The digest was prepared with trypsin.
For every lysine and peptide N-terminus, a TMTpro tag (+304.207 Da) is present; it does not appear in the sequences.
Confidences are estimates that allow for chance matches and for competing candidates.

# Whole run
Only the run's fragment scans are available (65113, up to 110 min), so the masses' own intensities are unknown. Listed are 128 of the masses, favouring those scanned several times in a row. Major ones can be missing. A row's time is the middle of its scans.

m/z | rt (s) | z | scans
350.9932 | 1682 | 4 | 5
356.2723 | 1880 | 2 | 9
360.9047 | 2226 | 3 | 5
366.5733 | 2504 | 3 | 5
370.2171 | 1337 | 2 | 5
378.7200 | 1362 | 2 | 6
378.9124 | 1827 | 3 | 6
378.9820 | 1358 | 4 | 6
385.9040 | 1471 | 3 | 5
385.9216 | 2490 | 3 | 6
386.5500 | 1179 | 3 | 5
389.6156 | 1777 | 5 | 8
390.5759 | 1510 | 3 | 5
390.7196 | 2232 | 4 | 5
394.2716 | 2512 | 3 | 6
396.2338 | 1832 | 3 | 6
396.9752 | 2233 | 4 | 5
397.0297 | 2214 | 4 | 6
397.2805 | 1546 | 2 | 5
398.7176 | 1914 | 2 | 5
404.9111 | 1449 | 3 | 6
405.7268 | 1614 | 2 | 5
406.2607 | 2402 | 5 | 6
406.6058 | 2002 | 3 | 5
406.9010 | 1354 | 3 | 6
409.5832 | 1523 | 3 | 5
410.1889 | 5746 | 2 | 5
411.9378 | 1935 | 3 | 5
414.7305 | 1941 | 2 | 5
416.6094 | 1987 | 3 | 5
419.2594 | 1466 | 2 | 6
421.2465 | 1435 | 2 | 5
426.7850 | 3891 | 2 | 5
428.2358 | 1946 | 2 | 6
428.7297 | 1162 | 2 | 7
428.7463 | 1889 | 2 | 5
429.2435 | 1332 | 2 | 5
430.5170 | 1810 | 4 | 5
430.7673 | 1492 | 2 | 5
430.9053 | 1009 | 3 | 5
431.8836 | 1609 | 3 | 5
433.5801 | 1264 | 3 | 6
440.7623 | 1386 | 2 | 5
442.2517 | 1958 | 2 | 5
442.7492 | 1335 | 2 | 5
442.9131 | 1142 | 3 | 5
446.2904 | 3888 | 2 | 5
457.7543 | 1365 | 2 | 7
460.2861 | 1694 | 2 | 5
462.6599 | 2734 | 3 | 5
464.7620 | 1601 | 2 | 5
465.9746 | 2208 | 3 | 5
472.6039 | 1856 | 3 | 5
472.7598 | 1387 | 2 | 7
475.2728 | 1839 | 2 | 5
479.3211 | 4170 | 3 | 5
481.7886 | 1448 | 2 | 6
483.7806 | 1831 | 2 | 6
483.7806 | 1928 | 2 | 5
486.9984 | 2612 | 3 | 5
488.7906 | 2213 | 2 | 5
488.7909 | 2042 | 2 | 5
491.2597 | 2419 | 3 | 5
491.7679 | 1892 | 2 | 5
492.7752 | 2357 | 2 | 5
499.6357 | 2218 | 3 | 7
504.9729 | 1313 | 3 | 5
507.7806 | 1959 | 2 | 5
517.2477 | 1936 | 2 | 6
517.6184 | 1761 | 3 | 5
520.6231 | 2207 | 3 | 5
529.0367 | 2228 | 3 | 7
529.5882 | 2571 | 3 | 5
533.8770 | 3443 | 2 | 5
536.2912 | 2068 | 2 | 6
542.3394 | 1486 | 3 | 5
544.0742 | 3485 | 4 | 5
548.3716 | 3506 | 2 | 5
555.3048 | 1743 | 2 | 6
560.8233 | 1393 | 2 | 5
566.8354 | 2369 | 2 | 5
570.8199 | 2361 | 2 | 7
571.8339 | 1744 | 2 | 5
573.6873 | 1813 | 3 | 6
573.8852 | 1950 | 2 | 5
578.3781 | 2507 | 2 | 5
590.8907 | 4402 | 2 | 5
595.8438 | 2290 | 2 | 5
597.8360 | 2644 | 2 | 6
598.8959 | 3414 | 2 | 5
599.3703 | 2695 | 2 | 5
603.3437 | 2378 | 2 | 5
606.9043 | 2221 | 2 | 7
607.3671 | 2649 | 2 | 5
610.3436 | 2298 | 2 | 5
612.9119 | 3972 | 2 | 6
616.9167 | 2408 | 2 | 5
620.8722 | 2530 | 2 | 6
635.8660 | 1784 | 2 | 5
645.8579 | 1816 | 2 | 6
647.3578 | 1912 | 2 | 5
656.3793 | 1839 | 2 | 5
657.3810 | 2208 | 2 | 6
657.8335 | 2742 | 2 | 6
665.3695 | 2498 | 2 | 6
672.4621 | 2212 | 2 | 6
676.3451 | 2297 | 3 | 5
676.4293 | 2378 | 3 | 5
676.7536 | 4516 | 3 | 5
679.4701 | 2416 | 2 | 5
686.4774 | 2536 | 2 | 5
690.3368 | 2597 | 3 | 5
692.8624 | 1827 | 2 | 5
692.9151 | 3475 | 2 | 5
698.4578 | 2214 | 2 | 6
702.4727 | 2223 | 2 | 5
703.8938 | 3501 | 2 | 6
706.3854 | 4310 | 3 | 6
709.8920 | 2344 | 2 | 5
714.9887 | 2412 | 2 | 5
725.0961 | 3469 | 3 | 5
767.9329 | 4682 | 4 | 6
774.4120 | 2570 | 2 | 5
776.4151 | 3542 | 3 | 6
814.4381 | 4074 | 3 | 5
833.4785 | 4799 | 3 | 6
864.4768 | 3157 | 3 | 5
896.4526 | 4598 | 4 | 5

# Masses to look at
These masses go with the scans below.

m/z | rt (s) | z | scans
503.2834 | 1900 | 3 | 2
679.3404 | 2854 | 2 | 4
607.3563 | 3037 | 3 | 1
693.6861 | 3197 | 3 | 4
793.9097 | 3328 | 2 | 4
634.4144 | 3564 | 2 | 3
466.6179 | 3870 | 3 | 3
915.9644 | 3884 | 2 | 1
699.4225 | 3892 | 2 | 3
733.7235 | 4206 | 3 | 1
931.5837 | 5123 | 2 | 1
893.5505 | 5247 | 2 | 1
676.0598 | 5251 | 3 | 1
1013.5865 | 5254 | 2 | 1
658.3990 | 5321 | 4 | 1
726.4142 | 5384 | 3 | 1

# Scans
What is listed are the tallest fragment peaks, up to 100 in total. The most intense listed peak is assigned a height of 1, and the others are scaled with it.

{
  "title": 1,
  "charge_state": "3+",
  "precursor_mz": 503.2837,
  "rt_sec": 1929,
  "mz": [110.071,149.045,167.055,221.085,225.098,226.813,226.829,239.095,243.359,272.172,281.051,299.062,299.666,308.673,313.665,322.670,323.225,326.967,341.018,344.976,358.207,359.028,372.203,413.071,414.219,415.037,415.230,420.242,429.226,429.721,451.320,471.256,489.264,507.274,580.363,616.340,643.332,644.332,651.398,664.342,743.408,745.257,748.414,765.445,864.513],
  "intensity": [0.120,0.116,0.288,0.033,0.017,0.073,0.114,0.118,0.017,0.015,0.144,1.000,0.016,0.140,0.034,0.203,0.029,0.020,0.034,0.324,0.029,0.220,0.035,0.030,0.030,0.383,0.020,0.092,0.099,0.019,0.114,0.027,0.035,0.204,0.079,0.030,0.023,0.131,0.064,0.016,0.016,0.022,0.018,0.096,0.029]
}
First choice: N[Deamidated]SHVNAEK
Confidence in the match: 99%
Runners-up: none found
Annotation: {"b2": 507.274, "b3²⁺": 322.670, "b3": 644.332, "imm(H)": 110.071, "y1": 451.320, "b5²⁺": 429.226, "y4": 765.445, "b1": 420.242, "y2": 580.363, "y3": 651.398, "b4²⁺": 372.203, "b2-H2O": 489.264, "b3-H2O²⁺": 313.665, "a3": 616.340, "y5": 864.513, "y4-NH3": 748.414, "b4": 743.408}

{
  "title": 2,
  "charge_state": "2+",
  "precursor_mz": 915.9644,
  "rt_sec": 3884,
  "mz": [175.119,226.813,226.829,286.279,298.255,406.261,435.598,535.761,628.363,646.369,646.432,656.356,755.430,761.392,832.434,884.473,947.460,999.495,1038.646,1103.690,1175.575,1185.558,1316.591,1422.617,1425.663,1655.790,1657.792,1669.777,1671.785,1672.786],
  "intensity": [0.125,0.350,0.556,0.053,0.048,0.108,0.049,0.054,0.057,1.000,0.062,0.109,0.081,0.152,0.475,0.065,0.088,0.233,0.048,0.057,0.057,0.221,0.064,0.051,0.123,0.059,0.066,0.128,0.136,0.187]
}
First choice: TSYVEDAN[Deamidated]MLQVR
Confidence in the match: 99%
Runners-up: none found
Annotation: {"y5": 646.369, "y7": 832.434, "b6": 999.495, "b8": 1185.558, "y6": 761.392, "y1": 175.119, "y12": 1425.663, "b3": 656.356, "b1": 406.261, "y8": 947.460, "b4": 755.430, "b5": 884.473, "b9": 1316.591, "y10": 1175.575, "a3": 628.363}

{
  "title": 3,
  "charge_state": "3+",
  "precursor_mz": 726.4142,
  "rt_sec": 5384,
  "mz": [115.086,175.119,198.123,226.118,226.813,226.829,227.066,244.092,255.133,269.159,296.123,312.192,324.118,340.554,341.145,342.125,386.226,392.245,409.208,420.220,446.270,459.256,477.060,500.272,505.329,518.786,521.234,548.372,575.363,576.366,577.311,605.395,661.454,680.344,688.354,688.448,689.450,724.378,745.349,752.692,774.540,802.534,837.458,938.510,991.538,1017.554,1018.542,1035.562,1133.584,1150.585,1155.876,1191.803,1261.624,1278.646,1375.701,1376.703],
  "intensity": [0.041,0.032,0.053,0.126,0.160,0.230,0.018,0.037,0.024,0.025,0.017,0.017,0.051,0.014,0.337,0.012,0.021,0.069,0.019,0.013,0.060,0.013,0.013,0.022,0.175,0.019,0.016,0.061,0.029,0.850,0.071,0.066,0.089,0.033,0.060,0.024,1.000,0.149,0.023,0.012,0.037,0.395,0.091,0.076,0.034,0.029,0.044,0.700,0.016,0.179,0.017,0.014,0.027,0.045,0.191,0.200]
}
First choice: SLAIIPQDPTLFMGTIR
Confidence in the match: 99%
Runners-up: none found
Annotation: {"b4": 689.450, "b3": 576.366, "y9": 1035.562, "b5": 802.534, "internal PQD": 341.145, "y12 iso1": 1376.703, "y12": 1375.701, "y10": 1150.585, "b2": 505.329, "y6": 724.378, "internal PQ": 226.118, "y7": 837.458, "a4": 661.454, "y8": 938.510, "y5": 577.311, "b1": 392.245, "a3": 548.372, "y4": 446.270, "y12²⁺": 688.354, "internal PQ-CO": 198.123, "y11": 1278.646, "y9-NH3": 1018.542, "a5": 774.540, "internal QD": 244.092, "y1": 175.119, "y9-H2O": 1017.554, "y11-NH3": 1261.624, "internal PTL": 312.192, "internal PTLF": 459.256}

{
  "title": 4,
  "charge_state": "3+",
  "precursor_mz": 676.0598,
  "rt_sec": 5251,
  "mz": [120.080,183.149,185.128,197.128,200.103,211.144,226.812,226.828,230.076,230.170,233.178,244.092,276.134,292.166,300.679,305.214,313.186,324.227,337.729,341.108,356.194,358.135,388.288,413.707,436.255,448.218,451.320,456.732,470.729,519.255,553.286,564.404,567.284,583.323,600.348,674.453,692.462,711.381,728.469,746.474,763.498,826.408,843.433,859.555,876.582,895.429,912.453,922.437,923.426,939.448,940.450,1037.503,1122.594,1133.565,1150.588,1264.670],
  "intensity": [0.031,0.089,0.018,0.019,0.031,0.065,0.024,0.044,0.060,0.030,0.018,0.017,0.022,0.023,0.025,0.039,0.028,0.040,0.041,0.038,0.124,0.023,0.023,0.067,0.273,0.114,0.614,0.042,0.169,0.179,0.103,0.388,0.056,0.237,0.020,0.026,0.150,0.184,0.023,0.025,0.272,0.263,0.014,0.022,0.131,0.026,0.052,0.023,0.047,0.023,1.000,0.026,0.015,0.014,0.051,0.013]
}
First choice: MFQDNPLLAQLK
Confidence in the match: 99%
Runners-up: none found
Annotation: {"b5": 940.450, "y1": 451.320, "y2": 564.404, "b1": 436.255, "y4": 763.498, "b4": 826.408, "b2": 583.323, "b3": 711.381, "y3": 692.462, "y5": 876.582, "internal PL-CO": 183.149, "internal PL": 211.144, "internal DN": 230.076, "a5": 912.453, "b7": 1150.588, "b5-NH3": 923.426, "internal PLL": 324.227, "tag ion": 305.214, "internal AQ": 200.103, "imm(F)": 120.080, "internal LAQ": 313.186, "y3-H2O": 674.453, "b6": 1037.503, "y4-NH3": 746.474, "internal QDN": 358.135, "b5-H2O": 922.437, "internal FQ": 276.134, "y5-NH3": 859.555, "internal LA": 185.128, "internal QD": 244.092, "a7": 1122.594, "b7-NH3": 1133.565}

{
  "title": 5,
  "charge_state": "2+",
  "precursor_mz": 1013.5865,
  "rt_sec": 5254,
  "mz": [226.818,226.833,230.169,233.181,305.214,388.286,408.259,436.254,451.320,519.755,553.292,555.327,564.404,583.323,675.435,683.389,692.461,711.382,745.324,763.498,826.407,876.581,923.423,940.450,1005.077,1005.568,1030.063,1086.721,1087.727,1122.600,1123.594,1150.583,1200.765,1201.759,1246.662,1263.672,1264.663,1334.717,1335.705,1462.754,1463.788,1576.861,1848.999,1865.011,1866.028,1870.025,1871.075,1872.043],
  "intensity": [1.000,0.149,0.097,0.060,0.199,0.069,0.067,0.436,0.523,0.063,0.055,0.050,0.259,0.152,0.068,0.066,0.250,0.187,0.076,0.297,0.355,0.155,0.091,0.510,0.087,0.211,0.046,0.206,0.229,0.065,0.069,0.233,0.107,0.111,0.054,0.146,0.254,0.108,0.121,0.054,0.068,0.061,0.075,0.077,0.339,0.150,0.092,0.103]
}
The same neutral mass as scan 4, in a different charge state and at about the same time. Shared peaks include scan 4's b4, b5, b7, y1, y2, y3, y4 and y5.
First choice: MFQDNPLLAQLK
Confidence in the match: 99%
Runners-up: none found
Annotation: {"y1": 451.320, "b5": 940.450, "b1": 436.254, "b4": 826.407, "y4": 763.498, "y2": 564.404, "y3": 692.461, "b7": 1150.583, "y7 iso1": 1087.727, "y7": 1086.721, "tag ion": 305.214, "b3": 711.382, "y5": 876.581, "b2": 583.323, "b8": 1263.672, "y8 iso1": 1201.759, "b9": 1334.717, "y8": 1200.765, "b5-NH3": 923.423, "parent-NH3²⁺": 1005.077, "a7 iso1": 1123.594, "y3-NH3": 675.435, "a1": 408.259, "a3": 683.389, "a7": 1122.600, "b10": 1462.754, "a2": 555.327}

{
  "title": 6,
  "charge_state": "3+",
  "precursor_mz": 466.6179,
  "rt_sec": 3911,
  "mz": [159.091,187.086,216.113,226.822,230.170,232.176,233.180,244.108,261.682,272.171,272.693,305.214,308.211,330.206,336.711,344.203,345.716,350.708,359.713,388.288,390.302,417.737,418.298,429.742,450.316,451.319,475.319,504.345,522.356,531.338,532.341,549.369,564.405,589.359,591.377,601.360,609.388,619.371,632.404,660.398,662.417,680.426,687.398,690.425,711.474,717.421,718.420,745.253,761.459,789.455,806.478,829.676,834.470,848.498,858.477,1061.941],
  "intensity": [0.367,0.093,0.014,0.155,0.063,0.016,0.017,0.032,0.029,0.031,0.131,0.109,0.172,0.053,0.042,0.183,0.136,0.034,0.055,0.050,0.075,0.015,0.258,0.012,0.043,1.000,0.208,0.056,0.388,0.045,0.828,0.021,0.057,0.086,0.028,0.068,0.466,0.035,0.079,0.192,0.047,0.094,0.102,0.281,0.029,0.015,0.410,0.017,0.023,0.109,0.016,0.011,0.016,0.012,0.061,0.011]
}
First choice: LGGWASAK
Confidence in the match: 99%
Runners-up: none found
Annotation: {"y1": 451.319, "b3": 532.341, "y3": 609.388, "b4": 718.420, "y2": 522.356, "imm(W)": 159.091, "a4": 690.425, "b1": 418.298, "b2": 475.319, "tag ion": 305.214, "b5": 789.455, "y4": 680.426, "a1": 390.302, "b6-H2O": 858.477, "a3": 504.345, "y4-H2O": 662.417, "internal GW": 244.108, "y2²⁺": 261.682, "y3-H2O": 591.377, "a5": 761.459, "internal GW-CO": 216.113, "y5-H2O": 848.498}

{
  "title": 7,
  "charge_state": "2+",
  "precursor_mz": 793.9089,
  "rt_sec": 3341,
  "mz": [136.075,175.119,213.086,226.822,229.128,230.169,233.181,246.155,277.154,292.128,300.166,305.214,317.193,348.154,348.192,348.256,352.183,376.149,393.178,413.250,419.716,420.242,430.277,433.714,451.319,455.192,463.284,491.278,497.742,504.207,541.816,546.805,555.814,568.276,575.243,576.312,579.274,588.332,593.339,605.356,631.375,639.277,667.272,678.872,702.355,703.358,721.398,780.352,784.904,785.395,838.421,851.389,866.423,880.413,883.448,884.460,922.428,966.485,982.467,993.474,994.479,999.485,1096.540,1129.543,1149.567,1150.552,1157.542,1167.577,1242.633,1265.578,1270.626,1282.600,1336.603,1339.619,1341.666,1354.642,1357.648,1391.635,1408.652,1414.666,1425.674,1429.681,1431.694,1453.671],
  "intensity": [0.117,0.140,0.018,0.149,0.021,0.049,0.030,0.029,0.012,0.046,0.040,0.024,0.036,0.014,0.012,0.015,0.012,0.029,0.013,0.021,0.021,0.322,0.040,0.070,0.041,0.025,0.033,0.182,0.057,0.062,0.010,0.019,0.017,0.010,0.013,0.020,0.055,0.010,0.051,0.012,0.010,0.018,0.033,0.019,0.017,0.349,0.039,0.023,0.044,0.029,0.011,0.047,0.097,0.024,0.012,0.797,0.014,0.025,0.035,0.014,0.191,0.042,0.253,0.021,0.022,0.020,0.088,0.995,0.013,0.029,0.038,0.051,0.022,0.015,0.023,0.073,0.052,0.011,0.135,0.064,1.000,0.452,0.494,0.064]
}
First choice: DAPDYQYLAAR
Confidence in the match: 99%
Runners-up: none found
Annotation: {"y10": 1167.577, "y7": 884.460, "b4": 703.358, "b1": 420.242, "y9": 1096.540, "b6": 994.479, "b2": 491.278, "y1": 175.119, "imm(Y)": 136.075, "b5": 866.423, "b7": 1157.542, "internal PDYQ": 504.207, "y5": 593.339, "internal YQ": 292.128, "parent-H2O²⁺": 784.904, "y8": 999.485, "y4": 430.277, "y3-NH3": 300.166, "y6": 721.398, "b8": 1270.626, "y3": 317.193, "y8-NH3": 982.467, "a2": 463.284, "internal PDYQY": 667.272, "y2": 246.155, "internal PDY": 376.149, "parent-NH3²⁺": 785.395, "a6": 966.485, "internal YQY": 455.192, "tag ion": 305.214, "b9": 1341.666, "internal PDYQYL": 780.352, "y10-H2O": 1149.567, "y2-NH3": 229.128, "a7": 1129.543, "y4-NH3": 413.250, "y10-NH3": 1150.552, "y5-NH3": 576.312, "internal PD": 213.086, "a8": 1242.633, "internal YL": 277.154, "internal YLA": 348.192, "a5": 838.421, "b3": 588.332, "internal YQYL": 568.276}

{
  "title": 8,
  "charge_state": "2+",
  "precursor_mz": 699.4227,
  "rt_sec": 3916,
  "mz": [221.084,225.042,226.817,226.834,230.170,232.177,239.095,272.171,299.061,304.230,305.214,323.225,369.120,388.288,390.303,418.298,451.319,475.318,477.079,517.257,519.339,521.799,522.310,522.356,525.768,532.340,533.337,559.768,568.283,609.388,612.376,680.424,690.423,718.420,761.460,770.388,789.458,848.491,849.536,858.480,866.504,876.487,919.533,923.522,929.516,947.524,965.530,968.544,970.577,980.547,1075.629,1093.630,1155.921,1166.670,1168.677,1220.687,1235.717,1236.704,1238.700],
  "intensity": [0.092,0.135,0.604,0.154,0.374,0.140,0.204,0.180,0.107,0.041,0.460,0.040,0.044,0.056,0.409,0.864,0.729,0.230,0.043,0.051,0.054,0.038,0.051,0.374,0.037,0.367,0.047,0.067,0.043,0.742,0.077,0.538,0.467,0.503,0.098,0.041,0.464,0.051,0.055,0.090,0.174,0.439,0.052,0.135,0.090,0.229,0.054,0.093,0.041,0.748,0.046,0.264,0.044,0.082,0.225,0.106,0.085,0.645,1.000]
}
The same neutral mass as scan 6, in a different charge state and at about the same time. Recurring here: scan 6's b2, b3, b4, b5, y1, y2, y3 and y4.
First choice: LGGWASAK
Confidence in the match: 99%
Runners-up: none found
Annotation: {"b1": 418.298, "y7": 980.547, "y3": 609.388, "y1": 451.319, "y4": 680.424, "b4": 718.420, "parent-H2O²⁺": 690.423, "b5": 789.458, "tag ion": 305.214, "b6": 876.487, "a1": 390.303, "y2": 522.356, "b3": 532.340, "b2": 475.318, "b7": 947.524, "y5": 866.504, "y6": 923.522, "a5": 761.460, "b7-H2O": 929.516, "b6-H2O": 858.480, "a7": 919.533, "y5-H2O": 848.491}

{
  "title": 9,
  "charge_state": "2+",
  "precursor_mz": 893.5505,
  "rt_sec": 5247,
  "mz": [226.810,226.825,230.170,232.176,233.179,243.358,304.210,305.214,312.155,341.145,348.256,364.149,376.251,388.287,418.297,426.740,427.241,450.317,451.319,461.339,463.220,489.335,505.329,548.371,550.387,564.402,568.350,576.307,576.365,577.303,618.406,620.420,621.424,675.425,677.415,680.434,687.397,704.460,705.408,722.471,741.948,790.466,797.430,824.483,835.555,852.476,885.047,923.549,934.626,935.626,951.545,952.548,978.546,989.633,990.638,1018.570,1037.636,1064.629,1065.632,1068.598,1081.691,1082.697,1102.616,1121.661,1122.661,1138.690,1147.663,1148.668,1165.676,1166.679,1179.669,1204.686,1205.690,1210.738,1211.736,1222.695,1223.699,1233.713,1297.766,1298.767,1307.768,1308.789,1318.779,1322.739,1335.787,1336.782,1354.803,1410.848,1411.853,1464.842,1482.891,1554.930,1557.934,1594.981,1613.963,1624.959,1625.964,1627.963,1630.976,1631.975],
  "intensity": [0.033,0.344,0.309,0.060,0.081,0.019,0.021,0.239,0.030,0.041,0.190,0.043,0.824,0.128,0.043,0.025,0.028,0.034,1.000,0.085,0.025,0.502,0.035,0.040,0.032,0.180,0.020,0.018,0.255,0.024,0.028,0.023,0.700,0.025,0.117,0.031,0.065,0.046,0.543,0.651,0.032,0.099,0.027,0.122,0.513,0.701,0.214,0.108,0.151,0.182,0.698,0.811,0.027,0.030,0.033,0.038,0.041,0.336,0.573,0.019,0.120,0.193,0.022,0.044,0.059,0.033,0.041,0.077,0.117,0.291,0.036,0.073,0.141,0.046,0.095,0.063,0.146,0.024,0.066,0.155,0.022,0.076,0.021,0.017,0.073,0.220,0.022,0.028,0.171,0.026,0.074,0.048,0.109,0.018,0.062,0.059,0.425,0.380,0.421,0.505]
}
First choice: ALSEFVLTGIK
Confidence in the match: 99%
Runners-up: none found
Annotation: {"y1": 451.319, "b1": 376.251, "b6 iso1": 952.548, "b5": 852.476, "y3": 621.424, "b6": 951.545, "y4": 722.471, "b4": 705.408, "y5": 835.555, "b2": 489.335, "b7": 1064.629, "b3": 576.365, "tag ion": 305.214, "a1": 348.256, "y2": 564.402, "y6": 934.626, "a5": 824.483, "y7": 1081.691, "b8": 1165.676, "a4": 677.415, "a6": 923.549, "a2": 461.339, "b9-H2O": 1204.686, "b10": 1335.787, "y9": 1297.766, "b4-H2O": 687.397, "b9": 1222.695, "y4-H2O": 704.460, "y8": 1210.738, "internal SEF": 364.149, "b8-H2O": 1147.663, "a3": 548.371, "y10": 1410.848, "internal SEFV": 463.220}

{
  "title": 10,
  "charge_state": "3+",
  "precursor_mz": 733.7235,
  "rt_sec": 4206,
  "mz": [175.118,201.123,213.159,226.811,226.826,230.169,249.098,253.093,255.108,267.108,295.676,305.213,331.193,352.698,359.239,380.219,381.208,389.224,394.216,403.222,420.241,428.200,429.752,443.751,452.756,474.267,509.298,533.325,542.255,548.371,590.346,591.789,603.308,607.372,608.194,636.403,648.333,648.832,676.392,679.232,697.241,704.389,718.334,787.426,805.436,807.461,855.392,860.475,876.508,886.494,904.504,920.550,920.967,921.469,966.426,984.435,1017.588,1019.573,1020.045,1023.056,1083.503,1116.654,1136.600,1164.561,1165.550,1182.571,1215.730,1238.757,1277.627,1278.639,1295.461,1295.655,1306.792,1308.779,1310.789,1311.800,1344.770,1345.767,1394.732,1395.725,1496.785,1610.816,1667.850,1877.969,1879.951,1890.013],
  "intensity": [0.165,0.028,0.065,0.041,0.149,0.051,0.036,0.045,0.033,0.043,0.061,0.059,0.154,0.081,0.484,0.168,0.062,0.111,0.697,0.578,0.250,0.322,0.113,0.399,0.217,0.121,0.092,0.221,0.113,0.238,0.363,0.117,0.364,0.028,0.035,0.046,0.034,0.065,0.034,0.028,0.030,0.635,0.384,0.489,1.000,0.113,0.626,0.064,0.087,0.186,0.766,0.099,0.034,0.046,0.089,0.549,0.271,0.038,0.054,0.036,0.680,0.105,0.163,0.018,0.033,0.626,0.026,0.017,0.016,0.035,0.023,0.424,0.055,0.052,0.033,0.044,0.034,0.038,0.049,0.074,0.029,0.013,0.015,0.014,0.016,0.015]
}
First choice: DLGNTVIVVEHDEDAIR
Confidence in the match: 99%
Runners-up: none found
Annotation: {"b5": 805.436, "b6": 904.504, "y9": 1083.503, "b4": 704.389, "y7": 855.392, "y10": 1182.571, "y8": 984.435, "b5-H2O": 787.426, "y3": 359.239, "y11": 1295.655, "y6": 718.334, "y5": 603.308, "b3": 590.346, "y7²⁺": 428.200, "b7": 1017.588, "b1": 420.241, "b2": 533.325, "b6-H2O": 886.494, "y1": 175.118, "y4": 474.267, "y10²⁺": 591.789, "y9²⁺": 542.255, "b8": 1116.654, "y8-H2O": 966.426, "a6": 876.508, "y12 iso1": 1395.725, "internal VI": 213.159, "tag ion": 305.213, "y12": 1394.732, "b14²⁺ iso1": 921.469, "internal HD": 253.093, "internal EH": 267.108, "b10 iso1": 1345.767, "internal EH-H2O": 249.098, "y11-NH3": 1278.639, "a4": 676.392, "b10": 1344.770, "b14²⁺": 920.967, "y11²⁺": 648.333, "y10-NH3": 1165.550, "internal TV": 201.123, "b9": 1215.730, "y10-H2O": 1164.561}

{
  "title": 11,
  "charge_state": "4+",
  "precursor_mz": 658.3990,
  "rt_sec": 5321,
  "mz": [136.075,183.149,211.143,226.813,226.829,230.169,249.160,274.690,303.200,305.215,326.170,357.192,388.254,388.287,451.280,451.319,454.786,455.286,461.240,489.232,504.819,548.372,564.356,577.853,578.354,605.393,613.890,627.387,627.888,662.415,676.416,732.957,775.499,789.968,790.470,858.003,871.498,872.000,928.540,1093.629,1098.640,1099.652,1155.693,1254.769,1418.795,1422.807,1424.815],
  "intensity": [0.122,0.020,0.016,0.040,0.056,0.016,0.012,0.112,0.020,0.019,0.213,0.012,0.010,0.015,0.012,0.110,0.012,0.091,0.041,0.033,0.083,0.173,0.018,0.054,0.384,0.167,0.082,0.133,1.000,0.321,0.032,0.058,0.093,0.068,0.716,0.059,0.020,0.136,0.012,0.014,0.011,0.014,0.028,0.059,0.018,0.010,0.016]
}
First choice: GKDVFVPIDYIIGGPK
Confidence in the match: 99%
Runners-up: none found
Annotation: {"b6²⁺": 627.888, "b9²⁺": 790.470, "b5²⁺": 578.354, "y4": 662.415, "internal PID": 326.170, "y2": 548.372, "y3": 605.393, "b10²⁺": 872.000, "imm(Y)": 136.075, "y2²⁺": 274.690, "y1": 451.319, "y5": 775.499, "b3²⁺": 455.286, "b4²⁺": 504.819, "b6": 1254.769, "b8²⁺": 732.957, "internal DVFV": 461.240, "internal PIDY": 489.232, "b7²⁺": 676.416, "b5": 1155.693, "y3²⁺": 303.200, "internal PI-CO": 183.149, "tag ion": 305.215, "internal PI": 211.143, "b11²⁺": 928.540, "y5²⁺": 388.254}

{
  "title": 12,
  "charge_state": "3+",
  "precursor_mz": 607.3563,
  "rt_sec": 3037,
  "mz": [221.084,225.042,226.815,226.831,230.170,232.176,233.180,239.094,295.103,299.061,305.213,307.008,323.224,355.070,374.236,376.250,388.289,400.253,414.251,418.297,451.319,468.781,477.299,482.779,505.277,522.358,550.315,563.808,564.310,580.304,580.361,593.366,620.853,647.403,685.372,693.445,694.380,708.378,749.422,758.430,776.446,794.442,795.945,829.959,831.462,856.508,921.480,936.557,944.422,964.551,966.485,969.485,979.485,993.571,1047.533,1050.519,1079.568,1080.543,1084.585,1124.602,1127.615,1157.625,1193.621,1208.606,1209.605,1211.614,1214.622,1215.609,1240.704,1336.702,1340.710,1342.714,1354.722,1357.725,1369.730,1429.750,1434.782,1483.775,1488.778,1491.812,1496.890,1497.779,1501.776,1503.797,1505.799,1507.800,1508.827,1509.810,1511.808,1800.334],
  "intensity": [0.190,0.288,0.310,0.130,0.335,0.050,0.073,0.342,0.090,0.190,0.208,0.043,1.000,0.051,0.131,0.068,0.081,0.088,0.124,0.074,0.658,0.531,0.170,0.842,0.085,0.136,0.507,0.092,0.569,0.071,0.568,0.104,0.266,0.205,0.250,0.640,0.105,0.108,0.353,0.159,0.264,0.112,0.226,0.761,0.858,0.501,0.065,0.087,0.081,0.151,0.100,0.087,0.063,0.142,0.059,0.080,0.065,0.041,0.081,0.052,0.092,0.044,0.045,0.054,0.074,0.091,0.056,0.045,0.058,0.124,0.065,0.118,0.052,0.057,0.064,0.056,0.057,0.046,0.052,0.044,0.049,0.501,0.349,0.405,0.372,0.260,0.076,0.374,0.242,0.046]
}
First choice: no confident match

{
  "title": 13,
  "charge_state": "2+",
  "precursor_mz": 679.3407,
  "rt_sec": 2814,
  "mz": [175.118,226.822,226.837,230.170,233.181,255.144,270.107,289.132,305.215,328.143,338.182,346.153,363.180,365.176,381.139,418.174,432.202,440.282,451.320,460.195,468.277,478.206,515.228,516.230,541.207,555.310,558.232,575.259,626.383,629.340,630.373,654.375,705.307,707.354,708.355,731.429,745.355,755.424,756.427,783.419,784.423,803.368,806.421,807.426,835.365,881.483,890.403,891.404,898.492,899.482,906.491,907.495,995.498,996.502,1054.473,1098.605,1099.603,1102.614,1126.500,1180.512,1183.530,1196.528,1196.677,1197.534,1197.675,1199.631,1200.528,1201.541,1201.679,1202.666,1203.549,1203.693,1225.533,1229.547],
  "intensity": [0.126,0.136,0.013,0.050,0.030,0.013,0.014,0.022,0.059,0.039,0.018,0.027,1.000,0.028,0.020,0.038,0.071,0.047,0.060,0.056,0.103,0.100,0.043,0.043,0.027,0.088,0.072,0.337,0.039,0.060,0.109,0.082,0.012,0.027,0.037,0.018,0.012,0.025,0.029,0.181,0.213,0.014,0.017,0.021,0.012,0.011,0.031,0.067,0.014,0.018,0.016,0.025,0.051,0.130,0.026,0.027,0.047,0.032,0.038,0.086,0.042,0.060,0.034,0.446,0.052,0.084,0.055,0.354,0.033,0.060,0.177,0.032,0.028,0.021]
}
First choice: YSVEPN[Deamidated]GMR
Confidence in the match: 99%
Runners-up: none found
Annotation: {"y3": 363.180, "y5": 575.259, "b4": 783.419, "y1": 175.118, "b1": 468.277, "y4": 478.206, "b2": 555.310, "b3": 654.375, "y5-NH3": 558.232, "tag ion": 305.215, "y4-H2O": 460.195, "b6": 995.498, "a1": 440.282, "a3": 626.383, "y8": 890.403, "y3-NH3": 346.153, "a4": 755.424, "y2-NH3": 289.132, "y7": 803.368, "internal PN[Deamidated]G": 270.107}

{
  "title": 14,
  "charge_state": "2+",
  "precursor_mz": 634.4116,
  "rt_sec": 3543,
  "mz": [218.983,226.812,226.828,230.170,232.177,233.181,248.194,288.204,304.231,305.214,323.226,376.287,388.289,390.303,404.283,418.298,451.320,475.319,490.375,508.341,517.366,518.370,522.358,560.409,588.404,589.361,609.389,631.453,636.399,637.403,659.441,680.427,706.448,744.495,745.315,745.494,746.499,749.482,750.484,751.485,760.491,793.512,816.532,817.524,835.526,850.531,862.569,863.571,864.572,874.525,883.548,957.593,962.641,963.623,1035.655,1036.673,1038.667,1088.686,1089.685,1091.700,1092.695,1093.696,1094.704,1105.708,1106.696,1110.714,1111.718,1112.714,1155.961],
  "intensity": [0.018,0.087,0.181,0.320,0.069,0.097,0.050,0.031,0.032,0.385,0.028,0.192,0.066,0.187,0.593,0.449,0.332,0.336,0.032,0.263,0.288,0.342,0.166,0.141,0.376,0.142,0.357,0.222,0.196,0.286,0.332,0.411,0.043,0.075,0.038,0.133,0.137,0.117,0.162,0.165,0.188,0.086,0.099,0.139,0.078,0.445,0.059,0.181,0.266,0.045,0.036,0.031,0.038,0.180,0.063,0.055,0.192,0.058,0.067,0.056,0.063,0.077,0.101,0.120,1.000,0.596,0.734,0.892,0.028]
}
First choice: LGIATGK
Confidence in the match: 85%
Runners-up: none found
Annotation: {"b1": 418.298, "y6": 850.531, "y4": 680.427, "tag ion": 305.214, "b3": 588.404, "y3": 609.389, "b2": 475.319, "b4": 659.441, "y1": 451.320, "y2": 508.341, "b5": 760.491, "a1": 390.303, "a3": 560.409, "y5": 793.512}

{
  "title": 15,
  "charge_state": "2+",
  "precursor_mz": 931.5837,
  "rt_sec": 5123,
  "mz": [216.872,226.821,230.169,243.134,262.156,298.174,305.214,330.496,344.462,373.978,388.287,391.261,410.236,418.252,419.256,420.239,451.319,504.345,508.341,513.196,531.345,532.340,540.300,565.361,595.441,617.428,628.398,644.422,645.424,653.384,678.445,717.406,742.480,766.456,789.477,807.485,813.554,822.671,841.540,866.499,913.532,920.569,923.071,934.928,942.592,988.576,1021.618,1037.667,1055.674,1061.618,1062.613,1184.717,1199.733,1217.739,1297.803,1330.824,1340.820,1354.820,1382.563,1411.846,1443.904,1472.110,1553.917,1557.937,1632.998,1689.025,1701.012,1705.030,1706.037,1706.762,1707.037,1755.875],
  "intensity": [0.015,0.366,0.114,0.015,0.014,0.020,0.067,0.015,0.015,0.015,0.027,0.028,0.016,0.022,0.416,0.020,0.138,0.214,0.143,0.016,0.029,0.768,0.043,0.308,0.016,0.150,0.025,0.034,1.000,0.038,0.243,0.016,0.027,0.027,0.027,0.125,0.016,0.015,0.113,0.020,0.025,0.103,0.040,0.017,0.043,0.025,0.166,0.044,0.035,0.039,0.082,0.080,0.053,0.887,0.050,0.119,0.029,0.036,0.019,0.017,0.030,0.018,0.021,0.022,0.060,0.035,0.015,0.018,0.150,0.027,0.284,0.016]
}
First choice: NIIPVTLELGGK
Confidence in the match: 99%
Runners-up: none found
Annotation: {"b3": 645.424, "y9": 1217.739, "b2": 532.340, "b1": 419.256, "y3": 565.361, "y4": 678.445, "a2": 504.345, "y7": 1021.618, "a3": 617.428, "y2": 508.341, "y1": 451.319, "y5": 807.485, "y10": 1330.824, "b5": 841.540, "y6": 920.569, "b8": 1184.717, "tag ion": 305.214, "y9-H2O": 1199.733, "b9": 1297.803, "b7-H2O": 1037.667, "internal PVTLE": 540.300, "b6": 942.592, "parent-NH3²⁺": 923.071, "internal PVTLEL": 653.384, "b10": 1354.820, "b7": 1055.674, "y11": 1443.904, "a1": 391.261, "b4": 742.480, "y5-H2O": 789.477, "b3-NH3": 628.398, "internal PVT": 298.174, "b11": 1411.846, "a5": 813.554, "internal LE": 243.134}

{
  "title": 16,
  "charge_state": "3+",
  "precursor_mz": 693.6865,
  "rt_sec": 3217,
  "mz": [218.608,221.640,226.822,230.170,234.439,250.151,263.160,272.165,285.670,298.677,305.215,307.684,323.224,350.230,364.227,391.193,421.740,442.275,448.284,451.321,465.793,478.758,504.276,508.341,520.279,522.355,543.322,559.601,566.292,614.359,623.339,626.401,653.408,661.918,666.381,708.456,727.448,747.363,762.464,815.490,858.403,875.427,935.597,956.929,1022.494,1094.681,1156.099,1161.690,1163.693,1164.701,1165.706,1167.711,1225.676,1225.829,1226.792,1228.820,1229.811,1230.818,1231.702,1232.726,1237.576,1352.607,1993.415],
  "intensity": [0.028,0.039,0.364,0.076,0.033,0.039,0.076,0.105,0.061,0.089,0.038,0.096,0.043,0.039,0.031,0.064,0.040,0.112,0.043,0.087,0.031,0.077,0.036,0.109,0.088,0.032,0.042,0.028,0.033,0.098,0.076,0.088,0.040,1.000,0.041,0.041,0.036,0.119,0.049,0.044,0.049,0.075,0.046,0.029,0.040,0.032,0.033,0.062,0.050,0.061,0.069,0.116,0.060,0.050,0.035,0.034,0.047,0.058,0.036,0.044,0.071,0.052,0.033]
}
First choice: HTAIDGGTFQNEITDR
Confidence in the match: 99%
Runners-up: none found
Annotation: {"y6": 747.363, "b1": 442.275, "b2²⁺": 272.165, "b3": 614.359, "b3²⁺": 307.684, "b3-H2O²⁺": 298.677, "b8-H2O²⁺": 520.279, "b7²⁺": 478.758, "b2-H2O²⁺": 263.160, "y7": 875.427, "y11": 1237.576, "y3": 391.193, "y12": 1352.607, "y7-NH3": 858.403, "b2": 543.322, "b5²⁺": 421.740, "y8": 1022.494, "b1²⁺": 221.640, "tag ion": 305.215, "b4": 727.448, "y4": 504.276, "b4²⁺": 364.227}

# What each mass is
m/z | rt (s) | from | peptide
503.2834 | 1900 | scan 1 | N[Deamidated]SHVNAEK
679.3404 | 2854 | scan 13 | YSVEPN[Deamidated]GMR
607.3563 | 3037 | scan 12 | no label
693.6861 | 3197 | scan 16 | HTAIDGGTFQNEITDR
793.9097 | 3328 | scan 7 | DAPDYQYLAAR
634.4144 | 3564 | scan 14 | LGIATGK
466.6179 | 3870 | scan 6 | LGGWASAK
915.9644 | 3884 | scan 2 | TSYVEDAN[Deamidated]MLQVR
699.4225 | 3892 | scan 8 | LGGWASAK
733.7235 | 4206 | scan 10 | DLGNTVIVVEHDEDAIR
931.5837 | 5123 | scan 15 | NIIPVTLELGGK
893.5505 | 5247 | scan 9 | ALSEFVLTGIK
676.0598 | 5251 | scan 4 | MFQDNPLLAQLK
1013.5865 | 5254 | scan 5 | MFQDNPLLAQLK
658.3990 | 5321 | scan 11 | GKDVFVPIDYIIGGPK
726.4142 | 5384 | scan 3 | SLAIIPQDPTLFMGTIR